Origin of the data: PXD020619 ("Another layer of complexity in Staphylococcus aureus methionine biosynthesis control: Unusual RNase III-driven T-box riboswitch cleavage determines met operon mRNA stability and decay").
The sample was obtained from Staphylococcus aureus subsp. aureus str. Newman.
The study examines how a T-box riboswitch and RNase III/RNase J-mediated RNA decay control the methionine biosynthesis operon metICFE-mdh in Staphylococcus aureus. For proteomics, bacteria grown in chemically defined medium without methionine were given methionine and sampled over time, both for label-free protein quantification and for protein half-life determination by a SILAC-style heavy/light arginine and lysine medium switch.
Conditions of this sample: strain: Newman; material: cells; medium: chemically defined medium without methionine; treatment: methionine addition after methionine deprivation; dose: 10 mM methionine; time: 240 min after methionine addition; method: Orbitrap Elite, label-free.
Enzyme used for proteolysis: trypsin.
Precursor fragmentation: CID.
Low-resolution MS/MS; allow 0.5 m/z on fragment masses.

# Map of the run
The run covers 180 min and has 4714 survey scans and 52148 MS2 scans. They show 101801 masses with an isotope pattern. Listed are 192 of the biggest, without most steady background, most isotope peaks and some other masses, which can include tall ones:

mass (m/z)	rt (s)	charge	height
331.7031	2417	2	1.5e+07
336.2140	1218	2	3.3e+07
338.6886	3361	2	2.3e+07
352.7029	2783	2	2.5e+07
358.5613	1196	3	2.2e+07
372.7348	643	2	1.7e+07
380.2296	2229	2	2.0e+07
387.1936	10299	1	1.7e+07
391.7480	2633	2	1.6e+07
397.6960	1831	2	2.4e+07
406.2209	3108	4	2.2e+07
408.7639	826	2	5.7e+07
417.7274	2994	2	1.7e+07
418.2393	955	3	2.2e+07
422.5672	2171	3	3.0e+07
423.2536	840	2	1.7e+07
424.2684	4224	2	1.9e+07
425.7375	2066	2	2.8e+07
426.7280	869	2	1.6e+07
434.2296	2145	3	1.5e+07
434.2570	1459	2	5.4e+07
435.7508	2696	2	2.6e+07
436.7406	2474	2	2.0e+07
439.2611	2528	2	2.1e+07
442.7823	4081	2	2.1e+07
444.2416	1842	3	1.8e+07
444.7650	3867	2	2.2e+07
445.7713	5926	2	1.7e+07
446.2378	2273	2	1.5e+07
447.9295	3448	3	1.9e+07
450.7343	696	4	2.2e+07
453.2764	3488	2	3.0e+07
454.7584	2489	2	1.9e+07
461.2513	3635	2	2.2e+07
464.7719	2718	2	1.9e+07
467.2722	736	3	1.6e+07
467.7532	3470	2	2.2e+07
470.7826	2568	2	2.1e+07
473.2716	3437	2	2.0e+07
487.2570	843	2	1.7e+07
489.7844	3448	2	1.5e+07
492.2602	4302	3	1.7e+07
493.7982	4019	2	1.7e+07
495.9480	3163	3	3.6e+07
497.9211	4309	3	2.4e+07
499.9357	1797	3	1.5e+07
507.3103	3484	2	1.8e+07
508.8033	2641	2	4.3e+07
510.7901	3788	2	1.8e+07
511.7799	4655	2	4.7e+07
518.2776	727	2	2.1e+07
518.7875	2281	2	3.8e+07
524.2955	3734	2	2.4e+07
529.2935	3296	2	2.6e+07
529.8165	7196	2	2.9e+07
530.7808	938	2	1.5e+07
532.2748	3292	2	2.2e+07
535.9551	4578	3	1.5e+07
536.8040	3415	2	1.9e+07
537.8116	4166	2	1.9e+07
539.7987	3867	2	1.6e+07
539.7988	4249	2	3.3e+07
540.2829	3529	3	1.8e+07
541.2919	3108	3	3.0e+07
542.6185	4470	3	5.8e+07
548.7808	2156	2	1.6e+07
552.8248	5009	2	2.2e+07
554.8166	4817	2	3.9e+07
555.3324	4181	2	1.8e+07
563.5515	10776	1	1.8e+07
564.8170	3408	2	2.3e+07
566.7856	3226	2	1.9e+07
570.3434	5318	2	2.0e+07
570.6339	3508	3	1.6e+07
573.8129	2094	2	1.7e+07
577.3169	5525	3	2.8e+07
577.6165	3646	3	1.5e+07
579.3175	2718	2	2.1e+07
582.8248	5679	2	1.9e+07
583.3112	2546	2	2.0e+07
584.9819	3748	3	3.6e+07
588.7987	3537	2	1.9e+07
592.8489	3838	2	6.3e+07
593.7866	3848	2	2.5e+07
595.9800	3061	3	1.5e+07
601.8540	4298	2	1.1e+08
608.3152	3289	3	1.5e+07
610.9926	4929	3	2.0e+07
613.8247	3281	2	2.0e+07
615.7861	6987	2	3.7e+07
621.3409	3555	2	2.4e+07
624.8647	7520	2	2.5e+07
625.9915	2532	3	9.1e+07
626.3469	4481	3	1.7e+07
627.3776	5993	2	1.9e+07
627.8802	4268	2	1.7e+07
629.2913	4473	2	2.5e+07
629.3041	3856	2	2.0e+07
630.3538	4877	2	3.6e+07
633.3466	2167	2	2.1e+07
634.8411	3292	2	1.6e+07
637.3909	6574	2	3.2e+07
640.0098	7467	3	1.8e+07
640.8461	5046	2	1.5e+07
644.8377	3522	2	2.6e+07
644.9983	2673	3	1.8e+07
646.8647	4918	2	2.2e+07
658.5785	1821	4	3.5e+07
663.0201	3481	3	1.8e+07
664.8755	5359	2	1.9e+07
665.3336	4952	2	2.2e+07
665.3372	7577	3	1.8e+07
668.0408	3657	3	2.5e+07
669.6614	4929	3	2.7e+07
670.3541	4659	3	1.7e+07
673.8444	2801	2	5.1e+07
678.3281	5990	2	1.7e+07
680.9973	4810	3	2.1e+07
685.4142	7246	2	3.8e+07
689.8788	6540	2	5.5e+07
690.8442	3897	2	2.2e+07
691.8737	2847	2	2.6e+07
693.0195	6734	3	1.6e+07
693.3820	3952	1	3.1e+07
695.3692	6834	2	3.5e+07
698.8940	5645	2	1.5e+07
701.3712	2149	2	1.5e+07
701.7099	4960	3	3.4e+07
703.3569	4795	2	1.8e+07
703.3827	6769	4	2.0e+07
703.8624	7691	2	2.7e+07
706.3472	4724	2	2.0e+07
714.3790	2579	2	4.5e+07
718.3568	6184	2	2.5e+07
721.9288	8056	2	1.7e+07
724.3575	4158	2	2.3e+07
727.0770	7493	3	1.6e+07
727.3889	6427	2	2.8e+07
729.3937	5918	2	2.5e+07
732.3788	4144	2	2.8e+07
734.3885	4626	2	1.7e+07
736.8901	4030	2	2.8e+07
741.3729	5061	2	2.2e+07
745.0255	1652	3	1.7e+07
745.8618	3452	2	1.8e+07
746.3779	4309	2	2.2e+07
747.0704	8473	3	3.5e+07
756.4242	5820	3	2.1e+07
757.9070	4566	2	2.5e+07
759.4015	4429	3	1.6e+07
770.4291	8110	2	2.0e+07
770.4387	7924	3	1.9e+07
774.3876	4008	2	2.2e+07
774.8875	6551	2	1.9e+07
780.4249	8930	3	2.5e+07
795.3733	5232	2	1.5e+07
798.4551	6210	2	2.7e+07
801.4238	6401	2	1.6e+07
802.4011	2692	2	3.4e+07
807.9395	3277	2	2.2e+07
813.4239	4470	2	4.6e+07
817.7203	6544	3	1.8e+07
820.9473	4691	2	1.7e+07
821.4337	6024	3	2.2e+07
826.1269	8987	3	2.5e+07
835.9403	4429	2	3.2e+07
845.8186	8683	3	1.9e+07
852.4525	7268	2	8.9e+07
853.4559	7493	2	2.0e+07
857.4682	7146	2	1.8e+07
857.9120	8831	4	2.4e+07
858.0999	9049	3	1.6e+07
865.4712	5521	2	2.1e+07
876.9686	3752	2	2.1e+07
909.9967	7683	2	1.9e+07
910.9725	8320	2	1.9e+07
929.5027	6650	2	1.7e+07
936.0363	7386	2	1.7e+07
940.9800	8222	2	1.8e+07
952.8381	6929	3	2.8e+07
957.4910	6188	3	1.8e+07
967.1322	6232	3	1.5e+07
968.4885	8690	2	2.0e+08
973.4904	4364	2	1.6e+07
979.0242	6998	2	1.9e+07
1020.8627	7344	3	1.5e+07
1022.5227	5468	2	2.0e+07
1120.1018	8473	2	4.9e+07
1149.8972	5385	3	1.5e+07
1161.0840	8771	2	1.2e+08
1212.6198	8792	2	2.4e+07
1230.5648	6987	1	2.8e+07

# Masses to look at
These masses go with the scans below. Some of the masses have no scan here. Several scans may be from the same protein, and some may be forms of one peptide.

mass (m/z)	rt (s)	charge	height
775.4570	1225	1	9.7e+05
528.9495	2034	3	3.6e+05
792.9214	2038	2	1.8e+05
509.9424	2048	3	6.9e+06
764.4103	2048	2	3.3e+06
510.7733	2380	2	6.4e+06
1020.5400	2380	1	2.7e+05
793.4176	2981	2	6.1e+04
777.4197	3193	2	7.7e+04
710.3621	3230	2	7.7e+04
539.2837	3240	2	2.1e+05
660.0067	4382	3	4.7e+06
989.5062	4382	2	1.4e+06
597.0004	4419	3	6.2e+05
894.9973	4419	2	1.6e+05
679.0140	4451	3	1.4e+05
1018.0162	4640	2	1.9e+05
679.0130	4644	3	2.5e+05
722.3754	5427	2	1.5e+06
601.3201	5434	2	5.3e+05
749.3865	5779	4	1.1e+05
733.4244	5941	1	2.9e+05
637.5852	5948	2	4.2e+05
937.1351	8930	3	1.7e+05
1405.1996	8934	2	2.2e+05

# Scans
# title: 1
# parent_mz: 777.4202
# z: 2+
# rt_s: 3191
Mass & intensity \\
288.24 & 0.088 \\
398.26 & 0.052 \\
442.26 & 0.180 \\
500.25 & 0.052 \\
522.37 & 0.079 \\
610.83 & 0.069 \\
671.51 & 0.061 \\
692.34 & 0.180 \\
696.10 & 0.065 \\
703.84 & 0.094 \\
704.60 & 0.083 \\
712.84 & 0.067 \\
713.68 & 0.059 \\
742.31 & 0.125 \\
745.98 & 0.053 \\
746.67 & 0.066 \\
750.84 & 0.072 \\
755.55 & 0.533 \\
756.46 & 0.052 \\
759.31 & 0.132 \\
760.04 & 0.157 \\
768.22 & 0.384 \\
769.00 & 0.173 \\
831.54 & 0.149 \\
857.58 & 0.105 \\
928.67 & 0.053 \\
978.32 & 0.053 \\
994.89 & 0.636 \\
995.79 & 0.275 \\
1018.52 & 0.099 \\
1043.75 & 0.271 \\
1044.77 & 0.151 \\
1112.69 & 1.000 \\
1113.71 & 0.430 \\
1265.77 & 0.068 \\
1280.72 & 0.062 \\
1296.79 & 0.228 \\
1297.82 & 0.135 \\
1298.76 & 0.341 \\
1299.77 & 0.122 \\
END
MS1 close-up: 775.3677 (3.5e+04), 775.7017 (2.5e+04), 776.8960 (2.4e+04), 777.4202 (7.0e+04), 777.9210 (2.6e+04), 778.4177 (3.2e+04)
Candidate sequences: {"[+26.0157]-TKGEPGTGNIVEAVR": "less likely"}
Interpreted peaks: 857.58 [y8] | 1112.69 [y11 +PGT] | 1298.76 [y13 +GE] | 442.26 [b4] | 522.37 [b5-NH3] | 768.22 [prec-H2O^2] | 1113.71 [y11 13C] | 1299.77 [y13 13C]

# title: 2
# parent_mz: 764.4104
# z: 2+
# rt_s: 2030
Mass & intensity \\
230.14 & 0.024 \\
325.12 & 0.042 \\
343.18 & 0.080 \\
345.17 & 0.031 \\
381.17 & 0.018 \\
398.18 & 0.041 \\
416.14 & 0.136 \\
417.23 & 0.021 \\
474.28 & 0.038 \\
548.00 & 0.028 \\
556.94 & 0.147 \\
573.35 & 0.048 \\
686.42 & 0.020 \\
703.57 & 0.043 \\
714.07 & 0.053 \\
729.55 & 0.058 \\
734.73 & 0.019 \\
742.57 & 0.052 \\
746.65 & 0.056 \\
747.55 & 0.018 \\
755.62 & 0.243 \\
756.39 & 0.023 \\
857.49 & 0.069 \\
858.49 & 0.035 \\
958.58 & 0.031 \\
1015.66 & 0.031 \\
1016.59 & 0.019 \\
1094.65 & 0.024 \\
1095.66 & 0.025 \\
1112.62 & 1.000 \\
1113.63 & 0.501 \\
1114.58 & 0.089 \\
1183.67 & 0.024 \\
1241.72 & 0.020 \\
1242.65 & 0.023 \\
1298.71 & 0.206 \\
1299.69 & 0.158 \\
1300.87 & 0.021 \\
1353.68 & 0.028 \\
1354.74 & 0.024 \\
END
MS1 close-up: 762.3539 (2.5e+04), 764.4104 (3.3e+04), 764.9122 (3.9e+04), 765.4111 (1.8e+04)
Candidate sequences: {"TKGEPGTGNIVEAVR": "almost certain"}
Interpreted peaks: 345.17 [y3 +AVR] | 474.28 [y4 +E] | 573.35 [y5 +V] | 686.42 [y6 +I] | 857.49 [y8 +GN] | 958.58 [y9 +T] | 1015.66 [y10 +G] | 1112.62 [y11 +P] | 556.94 [y11^2] | 1241.72 [y12 +E] | 1298.71 [y13 +G] | 714.07 [y14^2 +K] | 230.14 [b2 +TK] | 416.14 [b4 +GE] | 1183.67 [b12] | 1353.68 [b14 +AV] | 1094.65 [y11-H2O] | 1095.66 [y11-NH3] | 548.00 [y11-H2O^2] | 398.18 [b4-H2O] | 755.62 [prec-H2O^2] | 417.23 [b4 13C] | 858.49 [y8 13C] | 1016.59 [y10 13C] | 1113.63 [y11 13C] | 1299.69 [y13 13C] | 1354.74 [b14 13C]

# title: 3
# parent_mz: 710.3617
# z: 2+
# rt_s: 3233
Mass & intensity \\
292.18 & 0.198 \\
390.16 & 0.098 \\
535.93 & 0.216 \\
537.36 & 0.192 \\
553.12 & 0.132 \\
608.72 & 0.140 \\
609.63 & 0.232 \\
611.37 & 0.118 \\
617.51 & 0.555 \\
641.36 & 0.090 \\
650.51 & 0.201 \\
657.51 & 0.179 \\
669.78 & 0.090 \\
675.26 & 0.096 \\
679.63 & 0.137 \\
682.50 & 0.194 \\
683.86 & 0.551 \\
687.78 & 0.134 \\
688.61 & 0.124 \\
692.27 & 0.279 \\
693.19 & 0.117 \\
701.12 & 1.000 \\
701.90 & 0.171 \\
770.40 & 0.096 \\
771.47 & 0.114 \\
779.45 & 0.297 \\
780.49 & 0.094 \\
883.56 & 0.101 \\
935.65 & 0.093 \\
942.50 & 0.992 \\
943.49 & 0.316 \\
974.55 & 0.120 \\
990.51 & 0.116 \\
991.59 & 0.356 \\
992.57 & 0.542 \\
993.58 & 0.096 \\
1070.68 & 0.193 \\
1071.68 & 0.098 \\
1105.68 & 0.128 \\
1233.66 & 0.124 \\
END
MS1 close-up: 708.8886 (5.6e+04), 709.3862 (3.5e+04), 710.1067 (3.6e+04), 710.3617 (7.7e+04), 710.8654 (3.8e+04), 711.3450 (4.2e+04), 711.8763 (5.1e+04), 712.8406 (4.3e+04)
Candidate sequences: {"SVYKYEIFNEK": "almost certain"}
Interpreted peaks: 537.36 [y4] | 650.51 [y5 +I] | 779.45 [y6 +E] | 942.50 [y7 +Y] | 1070.68 [y8 +K] | 535.93 [y8^2] | 1233.66 [y9 +Y] | 617.51 [y9^2] | 641.36 [b5] | 770.40 [b6 +E] | 883.56 [b7 +I] | 390.16 [y3 or y6^2] | 701.12 [prec-H2O^2] | 780.49 [y6 13C] | 943.49 [y7 13C] | 1071.68 [y8 13C]

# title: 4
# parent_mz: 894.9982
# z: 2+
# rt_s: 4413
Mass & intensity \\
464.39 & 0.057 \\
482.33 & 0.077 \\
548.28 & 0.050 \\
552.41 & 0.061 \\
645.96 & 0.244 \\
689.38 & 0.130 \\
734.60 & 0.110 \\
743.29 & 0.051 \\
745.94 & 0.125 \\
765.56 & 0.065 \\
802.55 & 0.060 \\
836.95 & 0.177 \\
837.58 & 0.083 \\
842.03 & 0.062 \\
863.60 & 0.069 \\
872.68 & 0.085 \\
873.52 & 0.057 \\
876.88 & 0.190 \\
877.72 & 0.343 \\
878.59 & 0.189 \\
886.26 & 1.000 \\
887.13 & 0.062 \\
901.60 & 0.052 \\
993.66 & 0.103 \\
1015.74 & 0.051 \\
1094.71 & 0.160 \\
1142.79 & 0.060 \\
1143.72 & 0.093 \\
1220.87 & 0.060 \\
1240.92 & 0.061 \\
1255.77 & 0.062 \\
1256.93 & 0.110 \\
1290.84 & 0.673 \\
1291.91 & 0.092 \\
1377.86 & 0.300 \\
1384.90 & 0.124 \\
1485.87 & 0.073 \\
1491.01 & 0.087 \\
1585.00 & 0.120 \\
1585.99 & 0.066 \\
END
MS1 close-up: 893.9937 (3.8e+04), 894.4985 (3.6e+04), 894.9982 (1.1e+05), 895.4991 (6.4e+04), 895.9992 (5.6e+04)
Candidate sequences: {"QGIISPVTDLNVNYKK": "almost certain"}
Interpreted peaks: 552.41 [y4] | 765.56 [y6 +NV] | 878.59 [y7 +L] | 993.66 [y8 +D] | 1094.71 [y9 +T] | 1290.84 [y11 +PV] | 645.96 [y11^2] | 1377.86 [y12 +S] | 689.38 [y12^2] | 1491.01 [y13 +I] | 745.94 [y13^2] | 802.55 [y14^2 +I] | 482.33 [b5-NH3] | 1220.87 [b12-NH3] | 886.26 [prec-H2O^2] | 1291.91 [y11 13C]

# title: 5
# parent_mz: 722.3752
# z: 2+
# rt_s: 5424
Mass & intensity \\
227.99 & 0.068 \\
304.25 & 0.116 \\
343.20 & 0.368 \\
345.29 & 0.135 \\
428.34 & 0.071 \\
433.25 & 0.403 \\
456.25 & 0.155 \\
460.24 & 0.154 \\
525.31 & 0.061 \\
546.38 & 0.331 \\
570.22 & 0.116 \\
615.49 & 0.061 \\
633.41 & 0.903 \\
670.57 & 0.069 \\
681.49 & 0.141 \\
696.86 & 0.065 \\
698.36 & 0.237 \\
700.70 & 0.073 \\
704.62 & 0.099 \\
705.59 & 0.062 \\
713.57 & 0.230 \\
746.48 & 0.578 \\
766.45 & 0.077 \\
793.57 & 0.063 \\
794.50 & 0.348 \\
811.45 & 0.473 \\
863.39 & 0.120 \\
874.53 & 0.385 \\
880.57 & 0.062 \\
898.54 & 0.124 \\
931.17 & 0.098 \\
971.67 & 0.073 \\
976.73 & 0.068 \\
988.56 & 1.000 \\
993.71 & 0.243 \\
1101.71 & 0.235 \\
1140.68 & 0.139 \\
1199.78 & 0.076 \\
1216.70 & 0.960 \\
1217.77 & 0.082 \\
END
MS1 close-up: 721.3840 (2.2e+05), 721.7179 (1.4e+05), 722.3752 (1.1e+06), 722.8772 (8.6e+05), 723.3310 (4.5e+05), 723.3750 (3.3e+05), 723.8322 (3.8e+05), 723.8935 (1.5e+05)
Candidate sequences: {"[+57.0215]-GLDINQLSLEER": "more likely than not"}
Interpreted peaks: 304.25 [y2 +ER] | 433.25 [y3 +E] | 546.38 [y4 +L] | 633.41 [y5 +S] | 746.48 [y6 +L] | 874.53 [y7 +Q] | 988.56 [y8 +N] | 1101.71 [y9 +I] | 1216.70 [y10 +D] | 343.20 [b3 +[+57.0215]-GLD] | 456.25 [b4 +I] | 570.22 [b5 +N] | 698.36 [b6 +Q] | 811.45 [b7 +L] | 898.54 [b8 +S] | 1140.68 [b10 +LE] | 615.49 [y5-H2O] | 971.67 [y8-NH3] | 1199.78 [y10-NH3] | 681.49 [b6-NH3] | 793.57 [b7-H2O] | 794.50 [b7-NH3] | 880.57 [b8-H2O] | 993.71 [b9-H2O] | 428.34 [a4] | 670.57 [a6] | 713.57 [prec-H2O^2] | 1217.77 [y10 13C]

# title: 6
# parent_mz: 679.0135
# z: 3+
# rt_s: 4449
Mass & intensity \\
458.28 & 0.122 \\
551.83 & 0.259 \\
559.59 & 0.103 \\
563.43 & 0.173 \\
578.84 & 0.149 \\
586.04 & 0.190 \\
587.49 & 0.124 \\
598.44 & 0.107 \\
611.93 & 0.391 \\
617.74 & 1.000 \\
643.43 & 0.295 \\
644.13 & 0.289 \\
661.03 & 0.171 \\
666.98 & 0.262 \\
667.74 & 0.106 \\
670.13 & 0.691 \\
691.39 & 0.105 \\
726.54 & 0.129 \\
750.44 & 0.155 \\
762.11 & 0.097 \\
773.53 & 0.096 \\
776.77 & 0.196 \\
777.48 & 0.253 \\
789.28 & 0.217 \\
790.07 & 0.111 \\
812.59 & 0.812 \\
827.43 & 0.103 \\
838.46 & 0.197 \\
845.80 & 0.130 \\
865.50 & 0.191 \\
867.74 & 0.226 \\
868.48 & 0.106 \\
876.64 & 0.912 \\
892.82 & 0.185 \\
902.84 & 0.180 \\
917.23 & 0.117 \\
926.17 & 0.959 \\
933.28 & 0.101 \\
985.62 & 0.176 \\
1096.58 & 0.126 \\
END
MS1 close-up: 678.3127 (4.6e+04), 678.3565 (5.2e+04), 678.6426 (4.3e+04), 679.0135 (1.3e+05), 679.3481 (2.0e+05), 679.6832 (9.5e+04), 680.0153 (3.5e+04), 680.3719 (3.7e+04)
Candidate sequences: {"AIVQATTH[+57.0215]YQDYELIGR": "more likely than not"}
Interpreted peaks: 458.28 [y4] | 587.49 [y5 +E] | 750.44 [y6 +Y] | 865.50 [y7 +D] | 578.84 [y9^2 +YQ] | 726.54 [y11^2 +TH[+57.0215]] | 776.77 [y12^2 +T] | 812.59 [y13^2 +A] | 876.64 [y14^2 +Q] | 926.17 [y15^2 +V] | 617.74 [y15^3] | 586.04 [b10^2] | 643.43 [b11^2 +D] | 789.28 [b13^2 +YE] | 845.80 [b14^2 +L] | 902.84 [b15^2 +I]

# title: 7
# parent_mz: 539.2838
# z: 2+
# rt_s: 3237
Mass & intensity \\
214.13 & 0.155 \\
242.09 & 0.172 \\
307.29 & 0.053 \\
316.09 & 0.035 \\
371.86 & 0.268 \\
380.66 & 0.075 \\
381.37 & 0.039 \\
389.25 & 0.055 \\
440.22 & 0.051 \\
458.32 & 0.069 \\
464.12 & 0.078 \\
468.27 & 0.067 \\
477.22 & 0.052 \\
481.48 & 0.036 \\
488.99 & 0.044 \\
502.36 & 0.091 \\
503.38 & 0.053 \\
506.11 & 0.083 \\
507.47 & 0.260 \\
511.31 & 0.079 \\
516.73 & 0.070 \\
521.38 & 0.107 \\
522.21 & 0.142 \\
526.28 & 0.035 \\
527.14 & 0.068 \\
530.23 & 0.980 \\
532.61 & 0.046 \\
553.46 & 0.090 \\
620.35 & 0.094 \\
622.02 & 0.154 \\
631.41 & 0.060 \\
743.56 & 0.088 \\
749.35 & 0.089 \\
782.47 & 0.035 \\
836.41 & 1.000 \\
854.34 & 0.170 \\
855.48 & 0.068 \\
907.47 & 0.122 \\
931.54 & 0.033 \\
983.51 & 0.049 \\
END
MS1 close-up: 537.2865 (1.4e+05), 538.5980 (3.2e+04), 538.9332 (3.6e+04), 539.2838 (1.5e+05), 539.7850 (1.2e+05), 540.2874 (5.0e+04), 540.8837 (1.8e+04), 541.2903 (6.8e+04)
Candidate sequences: {"[+57.0215]-LASELGTAMK": "more likely than not"}
Interpreted peaks: 620.35 [y6] | 749.35 [y7 +E] | 836.41 [y8 +S] | 907.47 [y9 +A] | 242.09 [b2 +[+57.0215]-LA] | 458.32 [b4 +SE] | 931.54 [b9] | 440.22 [b4-H2O] | 782.47 [b8-H2O] | 214.13 [a2] | 530.23 [prec-H2O^2]

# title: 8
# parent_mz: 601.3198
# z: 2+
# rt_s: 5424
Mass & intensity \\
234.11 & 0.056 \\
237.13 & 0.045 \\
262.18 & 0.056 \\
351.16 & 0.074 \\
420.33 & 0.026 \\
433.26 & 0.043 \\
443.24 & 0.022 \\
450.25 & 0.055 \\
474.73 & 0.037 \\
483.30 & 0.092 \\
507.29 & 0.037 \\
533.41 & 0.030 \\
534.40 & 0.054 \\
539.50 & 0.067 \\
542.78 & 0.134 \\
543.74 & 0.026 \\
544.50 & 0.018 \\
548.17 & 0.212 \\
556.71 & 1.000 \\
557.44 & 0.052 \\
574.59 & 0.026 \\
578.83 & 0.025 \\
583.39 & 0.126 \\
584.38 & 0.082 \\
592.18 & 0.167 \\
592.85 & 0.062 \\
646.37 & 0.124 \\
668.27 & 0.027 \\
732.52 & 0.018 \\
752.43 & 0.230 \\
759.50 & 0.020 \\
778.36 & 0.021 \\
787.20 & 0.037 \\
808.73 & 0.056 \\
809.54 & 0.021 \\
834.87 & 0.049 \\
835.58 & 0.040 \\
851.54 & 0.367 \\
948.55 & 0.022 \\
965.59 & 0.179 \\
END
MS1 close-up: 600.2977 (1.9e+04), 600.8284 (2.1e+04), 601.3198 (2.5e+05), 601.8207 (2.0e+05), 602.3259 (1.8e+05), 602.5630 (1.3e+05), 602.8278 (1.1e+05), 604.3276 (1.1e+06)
Candidate sequences: {"DNGRLPVVNFA": "almost certain"}
Interpreted peaks: 237.13 [y2 +FA] | 351.16 [y3 +N] | 450.25 [y4 +V] | 646.37 [y6 +PV] | 759.50 [y7 +L] | 443.24 [b4] | 752.43 [b7 +LPV] | 851.54 [b8 +V] | 965.59 [b9 +N] | 483.30 [b9^2] | 556.71 [b10^2 +F] | 433.26 [y4-NH3] | 948.55 [b9-NH3] | 592.18 [prec-H2O^2]

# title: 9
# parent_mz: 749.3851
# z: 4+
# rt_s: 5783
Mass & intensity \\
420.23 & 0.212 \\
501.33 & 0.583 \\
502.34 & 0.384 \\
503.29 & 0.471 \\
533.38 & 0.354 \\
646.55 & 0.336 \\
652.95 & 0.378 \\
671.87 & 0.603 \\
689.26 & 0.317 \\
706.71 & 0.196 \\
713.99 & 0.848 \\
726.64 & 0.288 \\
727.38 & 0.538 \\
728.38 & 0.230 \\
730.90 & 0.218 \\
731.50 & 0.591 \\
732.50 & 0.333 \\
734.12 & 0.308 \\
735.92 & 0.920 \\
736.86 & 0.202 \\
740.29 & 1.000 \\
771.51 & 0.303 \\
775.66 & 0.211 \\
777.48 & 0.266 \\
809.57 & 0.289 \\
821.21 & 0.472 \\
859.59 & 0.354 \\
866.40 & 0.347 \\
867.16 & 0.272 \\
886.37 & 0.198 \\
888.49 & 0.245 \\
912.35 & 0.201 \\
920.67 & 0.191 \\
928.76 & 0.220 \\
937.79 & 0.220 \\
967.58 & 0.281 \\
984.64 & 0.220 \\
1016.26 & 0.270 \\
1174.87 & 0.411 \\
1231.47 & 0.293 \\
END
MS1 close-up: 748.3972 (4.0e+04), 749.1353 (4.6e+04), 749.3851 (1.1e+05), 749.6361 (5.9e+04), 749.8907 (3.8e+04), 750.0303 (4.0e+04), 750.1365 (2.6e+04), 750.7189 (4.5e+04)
Candidate sequences: {"SVYKYEIFNEKGELATTGSTELIC[+57.0215]IK with an M+1 precursor": "highly likely"}
Interpreted peaks: 420.23 [y3 +C[+57.0215]IK] | 533.38 [y4 +I] | 646.55 [y5 +L] | 775.66 [y6 +E] | 886.37 [b15^2] | 1016.26 [b18^2 +TTG] | 706.71 [b19^3 +S] | 1174.87 [b21^2 +TE] | 1231.47 [b22^2 +L] | 821.21 [b22^3] | 912.35 [b24^3 +IC[+57.0215]]

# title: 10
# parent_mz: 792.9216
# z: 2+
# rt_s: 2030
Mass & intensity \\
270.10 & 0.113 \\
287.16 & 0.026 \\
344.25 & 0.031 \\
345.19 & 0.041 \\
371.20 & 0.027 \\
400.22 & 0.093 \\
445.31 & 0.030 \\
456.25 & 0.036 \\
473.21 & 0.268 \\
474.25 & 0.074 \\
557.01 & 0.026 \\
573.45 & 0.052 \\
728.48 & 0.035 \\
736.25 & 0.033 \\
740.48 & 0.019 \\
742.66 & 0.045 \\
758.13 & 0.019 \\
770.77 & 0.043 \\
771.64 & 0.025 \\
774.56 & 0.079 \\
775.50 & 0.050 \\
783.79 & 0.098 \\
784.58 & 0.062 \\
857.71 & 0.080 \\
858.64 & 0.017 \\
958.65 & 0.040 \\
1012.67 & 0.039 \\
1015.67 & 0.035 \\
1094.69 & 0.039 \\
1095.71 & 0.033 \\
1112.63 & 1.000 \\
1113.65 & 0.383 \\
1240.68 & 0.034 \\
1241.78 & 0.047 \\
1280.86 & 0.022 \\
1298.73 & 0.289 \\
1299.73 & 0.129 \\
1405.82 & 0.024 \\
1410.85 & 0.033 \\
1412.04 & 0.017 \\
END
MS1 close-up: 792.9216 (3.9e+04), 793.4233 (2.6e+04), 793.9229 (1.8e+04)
Candidate sequences: {"TK[+57.0215]GEPGTGNIVEAVR": "about even", "[+57.0215]-TKGEPGTGNIVEAVR": "less likely"}
These differ only in where the modification sits.
Interpreted peaks (first sequence): 345.19 [y3 +AVR] | 573.45 [y5 +VE] | 857.71 [y8 +GNI] | 958.65 [y9 +T] | 1015.67 [y10 +G] | 1112.63 [y11 +P] | 557.01 [y11^2] | 1241.78 [y12 +E] | 1298.73 [y13 +G] | 742.66 [y14^2 +K[+57.0215]] | 287.16 [b2 +TK[+57.0215]] | 344.25 [b3 +G] | 473.21 [b4 +E] | 728.48 [b7 +PGT] | 1012.67 [b10 +GNI] | 1240.68 [b12 +VE] | 1410.85 [b14 +AV] | 1280.86 [y13-H2O] | 270.10 [b2-NH3] | 445.31 [a4] | 783.79 [prec-H2O^2] | 858.64 [y8 13C] | 1113.65 [y11 13C] | 1299.73 [y13 13C] | 1412.04 [b14 13C]

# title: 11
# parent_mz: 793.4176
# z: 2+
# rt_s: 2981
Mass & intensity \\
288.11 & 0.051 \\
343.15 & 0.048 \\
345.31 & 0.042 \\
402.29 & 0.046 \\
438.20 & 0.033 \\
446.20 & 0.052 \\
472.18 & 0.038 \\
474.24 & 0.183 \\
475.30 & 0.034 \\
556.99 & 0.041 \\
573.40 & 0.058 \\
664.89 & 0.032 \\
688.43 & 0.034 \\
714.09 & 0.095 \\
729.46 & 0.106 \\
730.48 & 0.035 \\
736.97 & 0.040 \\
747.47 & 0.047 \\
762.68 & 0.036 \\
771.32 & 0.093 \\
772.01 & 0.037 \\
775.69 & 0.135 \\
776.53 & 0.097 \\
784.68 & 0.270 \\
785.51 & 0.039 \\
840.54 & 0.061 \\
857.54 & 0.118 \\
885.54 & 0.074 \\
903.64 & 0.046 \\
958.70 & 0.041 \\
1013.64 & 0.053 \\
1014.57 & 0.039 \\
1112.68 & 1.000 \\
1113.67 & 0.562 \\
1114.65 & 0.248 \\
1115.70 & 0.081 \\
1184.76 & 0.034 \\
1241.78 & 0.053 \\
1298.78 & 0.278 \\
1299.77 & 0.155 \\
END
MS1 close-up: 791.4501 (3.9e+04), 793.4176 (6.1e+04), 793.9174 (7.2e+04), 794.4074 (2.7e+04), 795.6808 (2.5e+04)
Candidate sequences: {"TK[+58.0055]GEPGTGNIVEAVR": "less likely"}
Interpreted peaks: 573.40 [y5] | 857.54 [y8 +GNI] | 958.70 [y9 +T] | 1112.68 [y11 +PG] | 1298.78 [y13 +GE] | 288.11 [b2 +TK[+58.0055]] | 729.46 [b7] | 1013.64 [b10 +GNI] | 840.54 [y8-NH3] | 474.24 [b4 or y4] | 784.68 [prec-H2O^2] | 730.48 [b7 13C] | 1014.57 [b10 13C] | 1113.67 [y11 13C] | 1299.77 [y13 13C]

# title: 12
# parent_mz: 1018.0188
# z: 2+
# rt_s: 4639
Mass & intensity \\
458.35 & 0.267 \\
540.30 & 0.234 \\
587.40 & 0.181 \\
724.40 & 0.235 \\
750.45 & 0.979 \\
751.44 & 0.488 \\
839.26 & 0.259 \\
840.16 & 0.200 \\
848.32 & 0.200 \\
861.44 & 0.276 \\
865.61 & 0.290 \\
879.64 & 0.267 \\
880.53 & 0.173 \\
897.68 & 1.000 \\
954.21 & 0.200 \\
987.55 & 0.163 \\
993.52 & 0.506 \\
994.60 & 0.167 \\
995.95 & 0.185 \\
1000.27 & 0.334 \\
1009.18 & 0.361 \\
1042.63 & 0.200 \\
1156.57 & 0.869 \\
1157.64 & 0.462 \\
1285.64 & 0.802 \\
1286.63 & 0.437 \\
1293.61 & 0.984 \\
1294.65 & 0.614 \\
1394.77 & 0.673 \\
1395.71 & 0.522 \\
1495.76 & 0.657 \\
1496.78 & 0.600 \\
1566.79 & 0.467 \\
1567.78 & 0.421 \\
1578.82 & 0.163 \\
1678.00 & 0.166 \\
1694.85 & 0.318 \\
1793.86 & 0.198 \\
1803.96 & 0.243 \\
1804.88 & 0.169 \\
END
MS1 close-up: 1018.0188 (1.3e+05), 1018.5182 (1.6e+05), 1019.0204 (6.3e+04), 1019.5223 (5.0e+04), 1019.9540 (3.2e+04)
Candidate sequences: {"[+57.0215]-AIVQATTHYQDYELIGR": "highly likely"}
Interpreted peaks: 458.35 [y4] | 587.40 [y5 +E] | 750.45 [y6 +Y] | 865.61 [y7 +D] | 993.52 [y8 +Q] | 1156.57 [y9 +Y] | 1293.61 [y10 +H] | 1394.77 [y11 +T] | 1495.76 [y12 +T] | 1566.79 [y13 +A] | 1694.85 [y14 +Q] | 1793.86 [y15 +V] | 897.68 [y15^2] | 954.21 [y16^2 +I] | 540.30 [b5] | 879.64 [b8 +TTH] | 1042.63 [b9 +Y] | 1285.64 [b11 +QD] | 1803.96 [b15] | 724.40 [b7-H2O] | 861.44 [b8-H2O] | 848.32 [y14^2 or y7-NH3] | 1009.18 [prec-H2O^2] | 751.44 [y6 13C] | 880.53 [b8 13C] | 994.60 [y8 13C] | 1157.64 [y9 13C] | 1286.63 [b11 13C] | 1294.65 [y10 13C] | 1395.71 [y11 13C] | 1496.78 [y12 13C] | 1567.78 [y13 13C] | 1804.88 [b15 13C]

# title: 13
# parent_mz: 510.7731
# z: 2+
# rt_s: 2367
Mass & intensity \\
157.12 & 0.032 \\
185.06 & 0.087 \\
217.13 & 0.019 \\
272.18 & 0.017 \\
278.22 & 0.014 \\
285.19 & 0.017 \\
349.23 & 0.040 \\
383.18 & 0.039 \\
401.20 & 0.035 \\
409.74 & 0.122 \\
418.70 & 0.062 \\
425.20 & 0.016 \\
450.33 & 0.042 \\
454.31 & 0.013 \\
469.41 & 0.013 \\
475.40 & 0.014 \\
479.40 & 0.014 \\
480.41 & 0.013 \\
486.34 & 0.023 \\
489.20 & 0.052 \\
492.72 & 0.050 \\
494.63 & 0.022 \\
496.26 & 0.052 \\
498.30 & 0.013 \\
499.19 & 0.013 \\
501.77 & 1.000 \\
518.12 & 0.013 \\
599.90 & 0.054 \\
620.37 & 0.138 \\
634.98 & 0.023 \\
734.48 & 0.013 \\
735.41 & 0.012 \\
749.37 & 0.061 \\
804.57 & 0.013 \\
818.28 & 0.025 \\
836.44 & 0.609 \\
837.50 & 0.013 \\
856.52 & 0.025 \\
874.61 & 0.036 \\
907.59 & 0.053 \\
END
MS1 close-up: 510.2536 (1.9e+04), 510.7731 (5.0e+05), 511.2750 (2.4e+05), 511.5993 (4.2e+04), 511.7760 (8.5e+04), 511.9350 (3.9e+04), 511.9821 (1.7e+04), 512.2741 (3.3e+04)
Candidate sequences: {"LASELGTAMK": "almost certain"}
Interpreted peaks: 278.22 [y2 +MK] | 349.23 [y3 +A] | 450.33 [y4 +T] | 620.37 [y6 +LG] | 749.37 [y7 +E] | 836.44 [y8 +S] | 418.70 [y8^2] | 907.59 [y9 +A] | 185.06 [b2 +LA] | 401.20 [b4 +SE] | 874.61 [b9] | 489.20 [y5-H2O] | 409.74 [y8-H2O^2] | 383.18 [b4-H2O] | 496.26 [b5-H2O] | 856.52 [b9-H2O] | 157.12 [a2] | 486.34 [a5] | 501.77 [prec-H2O^2] | 837.50 [y8 13C]

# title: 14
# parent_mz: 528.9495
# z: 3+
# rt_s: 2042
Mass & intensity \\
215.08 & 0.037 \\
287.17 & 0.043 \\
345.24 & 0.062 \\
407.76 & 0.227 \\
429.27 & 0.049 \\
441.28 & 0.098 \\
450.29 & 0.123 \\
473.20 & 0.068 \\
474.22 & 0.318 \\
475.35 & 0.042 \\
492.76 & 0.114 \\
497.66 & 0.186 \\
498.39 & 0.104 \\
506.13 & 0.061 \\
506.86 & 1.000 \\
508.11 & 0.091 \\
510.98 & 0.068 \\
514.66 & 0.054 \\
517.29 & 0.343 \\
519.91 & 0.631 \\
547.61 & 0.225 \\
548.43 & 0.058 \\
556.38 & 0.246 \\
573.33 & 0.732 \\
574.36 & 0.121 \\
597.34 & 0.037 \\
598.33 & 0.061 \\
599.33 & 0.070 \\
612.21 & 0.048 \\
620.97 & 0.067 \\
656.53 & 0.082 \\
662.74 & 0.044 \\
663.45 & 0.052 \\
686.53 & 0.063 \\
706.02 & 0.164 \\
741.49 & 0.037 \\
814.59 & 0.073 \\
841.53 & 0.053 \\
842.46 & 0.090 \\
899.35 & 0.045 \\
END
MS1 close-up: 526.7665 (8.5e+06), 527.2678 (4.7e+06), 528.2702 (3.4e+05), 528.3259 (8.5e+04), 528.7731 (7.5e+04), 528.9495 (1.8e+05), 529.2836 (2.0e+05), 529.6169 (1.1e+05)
Candidate sequences: {"[+57.0215]-TKGEPGTGNIVEAVR": "less likely", "TK[+57.0215]GEPGTGNIVEAVR": "less likely", "TKGE[+57.0215]PGTGNIVEAVR": "less likely"}
These differ only in where the modification sits.
Interpreted peaks (first sequence): 345.24 [y3 +AVR] | 474.22 [y4 +E] | 573.33 [y5 +V] | 686.53 [y6 +I] | 429.27 [y8^2 +GN] | 287.17 [b2 +[+57.0215]-TK] | 473.20 [b4 +GE] | 899.35 [b9] | 450.29 [b9^2] | 506.86 [b10^2 +I] | 620.97 [b12^2 +VE] | 656.53 [b13^2 +A] | 706.02 [b14^2 +V] | 441.28 [b9-H2O^2] | 497.66 [b10-H2O^2] | 599.33 [a6] | 556.38 [b11^2 or y5-NH3] | 475.35 [y4 13C] | 574.36 [y5 13C]

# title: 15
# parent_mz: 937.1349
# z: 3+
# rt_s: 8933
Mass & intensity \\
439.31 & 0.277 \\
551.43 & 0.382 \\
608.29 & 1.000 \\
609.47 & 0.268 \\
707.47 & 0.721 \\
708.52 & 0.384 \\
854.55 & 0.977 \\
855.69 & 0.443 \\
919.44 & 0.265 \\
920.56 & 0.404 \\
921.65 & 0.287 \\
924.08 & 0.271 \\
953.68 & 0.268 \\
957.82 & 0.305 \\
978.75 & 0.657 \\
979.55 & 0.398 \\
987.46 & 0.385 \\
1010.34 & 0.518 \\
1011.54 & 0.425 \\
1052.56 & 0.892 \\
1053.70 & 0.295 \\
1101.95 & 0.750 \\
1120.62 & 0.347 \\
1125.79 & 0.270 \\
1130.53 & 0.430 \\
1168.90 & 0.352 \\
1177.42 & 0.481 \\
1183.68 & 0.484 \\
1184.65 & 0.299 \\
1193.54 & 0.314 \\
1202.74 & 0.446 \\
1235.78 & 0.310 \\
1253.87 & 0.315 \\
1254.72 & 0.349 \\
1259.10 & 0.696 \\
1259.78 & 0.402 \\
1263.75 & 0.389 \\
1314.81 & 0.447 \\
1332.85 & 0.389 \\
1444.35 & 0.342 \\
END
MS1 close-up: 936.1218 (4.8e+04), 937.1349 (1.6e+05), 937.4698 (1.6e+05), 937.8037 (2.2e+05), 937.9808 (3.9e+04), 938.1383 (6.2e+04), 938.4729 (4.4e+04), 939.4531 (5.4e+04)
Candidate sequences: {"AGGVATPQDAALMMELGADGVFVGSGIFK": "highly likely"}
Interpreted peaks: 551.43 [y5] | 608.29 [y6 +G] | 707.47 [y7 +V] | 854.55 [y8 +F] | 953.68 [y9 +V] | 1125.79 [y11 +DG] | 1253.87 [y13 +GA] | 1177.42 [y23^2] | 1052.56 [b12] | 1183.68 [b13 +M] | 1314.81 [b14 +M] | 978.75 [b21^2] | 1101.95 [b23^2 +FV] | 1130.53 [b24^2 +G] | 1259.10 [b27^2 +SGI] | 439.31 [b6-H2O] | 609.47 [y6 13C] | 708.52 [y7 13C] | 855.69 [y8 13C] | 1053.70 [b12 13C] | 1184.65 [b13 13C]

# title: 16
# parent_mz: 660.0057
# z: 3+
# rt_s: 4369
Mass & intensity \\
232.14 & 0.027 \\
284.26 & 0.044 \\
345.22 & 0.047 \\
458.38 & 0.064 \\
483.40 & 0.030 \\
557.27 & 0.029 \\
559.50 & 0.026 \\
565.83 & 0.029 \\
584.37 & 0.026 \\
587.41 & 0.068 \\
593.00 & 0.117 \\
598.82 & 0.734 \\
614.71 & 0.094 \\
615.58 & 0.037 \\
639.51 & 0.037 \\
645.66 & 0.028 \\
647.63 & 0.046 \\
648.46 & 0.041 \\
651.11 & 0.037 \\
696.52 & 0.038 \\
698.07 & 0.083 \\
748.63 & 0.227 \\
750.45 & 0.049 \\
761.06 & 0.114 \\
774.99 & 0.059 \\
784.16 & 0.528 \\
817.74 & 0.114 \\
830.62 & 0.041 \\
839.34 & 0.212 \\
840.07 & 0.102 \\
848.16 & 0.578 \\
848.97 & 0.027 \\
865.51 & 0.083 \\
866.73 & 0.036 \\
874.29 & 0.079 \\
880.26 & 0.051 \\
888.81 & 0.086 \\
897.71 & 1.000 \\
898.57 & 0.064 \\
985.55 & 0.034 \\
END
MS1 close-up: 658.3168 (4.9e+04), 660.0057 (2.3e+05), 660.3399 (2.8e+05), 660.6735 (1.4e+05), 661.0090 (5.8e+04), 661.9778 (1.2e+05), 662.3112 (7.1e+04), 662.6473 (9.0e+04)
Compared with scan 12, this peptide measures about 57.03 Da lighter. Shared peaks include that scan's y4, y5, y6, y7 and y15^2. Shifted by that mass: that scan's b5 to 483.40, b9 to 985.55.
Candidate sequences: {"AIVQATTHYQDYELIGR": "almost certain"}
Interpreted peaks: 232.14 [y2 +GR] | 345.22 [y3 +I] | 458.38 [y4 +L] | 587.41 [y5 +E] | 750.45 [y6 +Y] | 865.51 [y7 +D] | 698.07 [y11^2] | 748.63 [y12^2 +T] | 784.16 [y13^2 +A] | 848.16 [y14^2 +Q] | 897.71 [y15^2 +V] | 598.82 [y15^3] | 284.26 [b3 +AIV] | 483.40 [b5 +QA] | 584.37 [b6 +T] | 985.55 [b9 +THY] | 557.27 [b10^2 +Q] | 614.71 [b11^2 +D] | 696.52 [b12^2 +Y] | 761.06 [b13^2 +E] | 817.74 [b14^2 +L] | 774.99 [y13-H2O^2] | 593.00 [y15-H2O^3 or y15-NH3^3] | 888.81 [y15-H2O^2 or y15-NH3^2]

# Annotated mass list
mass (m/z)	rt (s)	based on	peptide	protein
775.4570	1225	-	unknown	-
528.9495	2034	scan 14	[+57.0215]-TKGEPGTGNIVEAVR (only a guess)	pdxS, if the peptide is right
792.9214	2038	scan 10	TK[+57.0215]GEPGTGNIVEAVR (only a guess)	pdxS, if the peptide is right
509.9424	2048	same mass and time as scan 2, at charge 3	TKGEPGTGNIVEAVR	pdxS
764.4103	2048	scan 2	TKGEPGTGNIVEAVR	pdxS
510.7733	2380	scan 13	LASELGTAMK	pdxS
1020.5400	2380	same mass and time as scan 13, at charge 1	LASELGTAMK	pdxS
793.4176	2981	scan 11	TK[+58.0055]GEPGTGNIVEAVR (only a guess)	pdxS, if the peptide is right
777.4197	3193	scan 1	[+26.0157]-TKGEPGTGNIVEAVR (only a guess)	pdxS, if the peptide is right
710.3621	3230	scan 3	SVYKYEIFNEK	4-hydroxybenzoyl-CoA thioesterase (A0A0H3KG99)
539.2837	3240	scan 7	[+57.0215]-LASELGTAMK (uncertain)	pdxS, if the peptide is right
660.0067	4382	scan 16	AIVQATTHYQDYELIGR	pdxS
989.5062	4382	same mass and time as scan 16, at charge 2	AIVQATTHYQDYELIGR	pdxS
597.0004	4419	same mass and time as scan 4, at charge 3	QGIISPVTDLNVNYKK	4-hydroxybenzoyl-CoA thioesterase (A0A0H3KG99)
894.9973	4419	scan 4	QGIISPVTDLNVNYKK	4-hydroxybenzoyl-CoA thioesterase (A0A0H3KG99)
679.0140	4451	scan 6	AIVQATTH[+57.0215]YQDYELIGR (uncertain)	pdxS, if the peptide is right
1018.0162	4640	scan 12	[+57.0215]-AIVQATTHYQDYELIGR	pdxS
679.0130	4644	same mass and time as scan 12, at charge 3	[+57.0215]-AIVQATTHYQDYELIGR	pdxS
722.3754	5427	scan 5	[+57.0215]-GLDINQLSLEER (uncertain)	pdxS, if the peptide is right
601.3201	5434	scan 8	DNGRLPVVNFA	pdxS
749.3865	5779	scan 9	SVYKYEIFNEKGELATTGSTELIC[+57.0215]IK with an M+1 precursor	4-hydroxybenzoyl-CoA thioesterase (A0A0H3KG99)
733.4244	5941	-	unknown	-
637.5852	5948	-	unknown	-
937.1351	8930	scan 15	AGGVATPQDAALMMELGADGVFVGSGIFK	pdxS
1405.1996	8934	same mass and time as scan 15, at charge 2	AGGVATPQDAALMMELGADGVFVGSGIFK	pdxS

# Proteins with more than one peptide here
- Scans 2, 8, 12, 13, 15 and 16: 5 peptides of Pyridoxal 5'-phosphate synthase subunit PdxS (pdxS, A6QEH1). These scans cover residues 149-163, 202-241 and 251-277 of its 295 residues. Scans 1, 5, 6, 7, 10, 11 and 14 may belong here too.
- Scans 3, 4 and 9: 3 peptides of 4-hydroxybenzoyl-CoA thioesterase (NWMN_1264, A0A0H3KG99). These scans cover residues 51-66 and 88-113 of its 155 residues.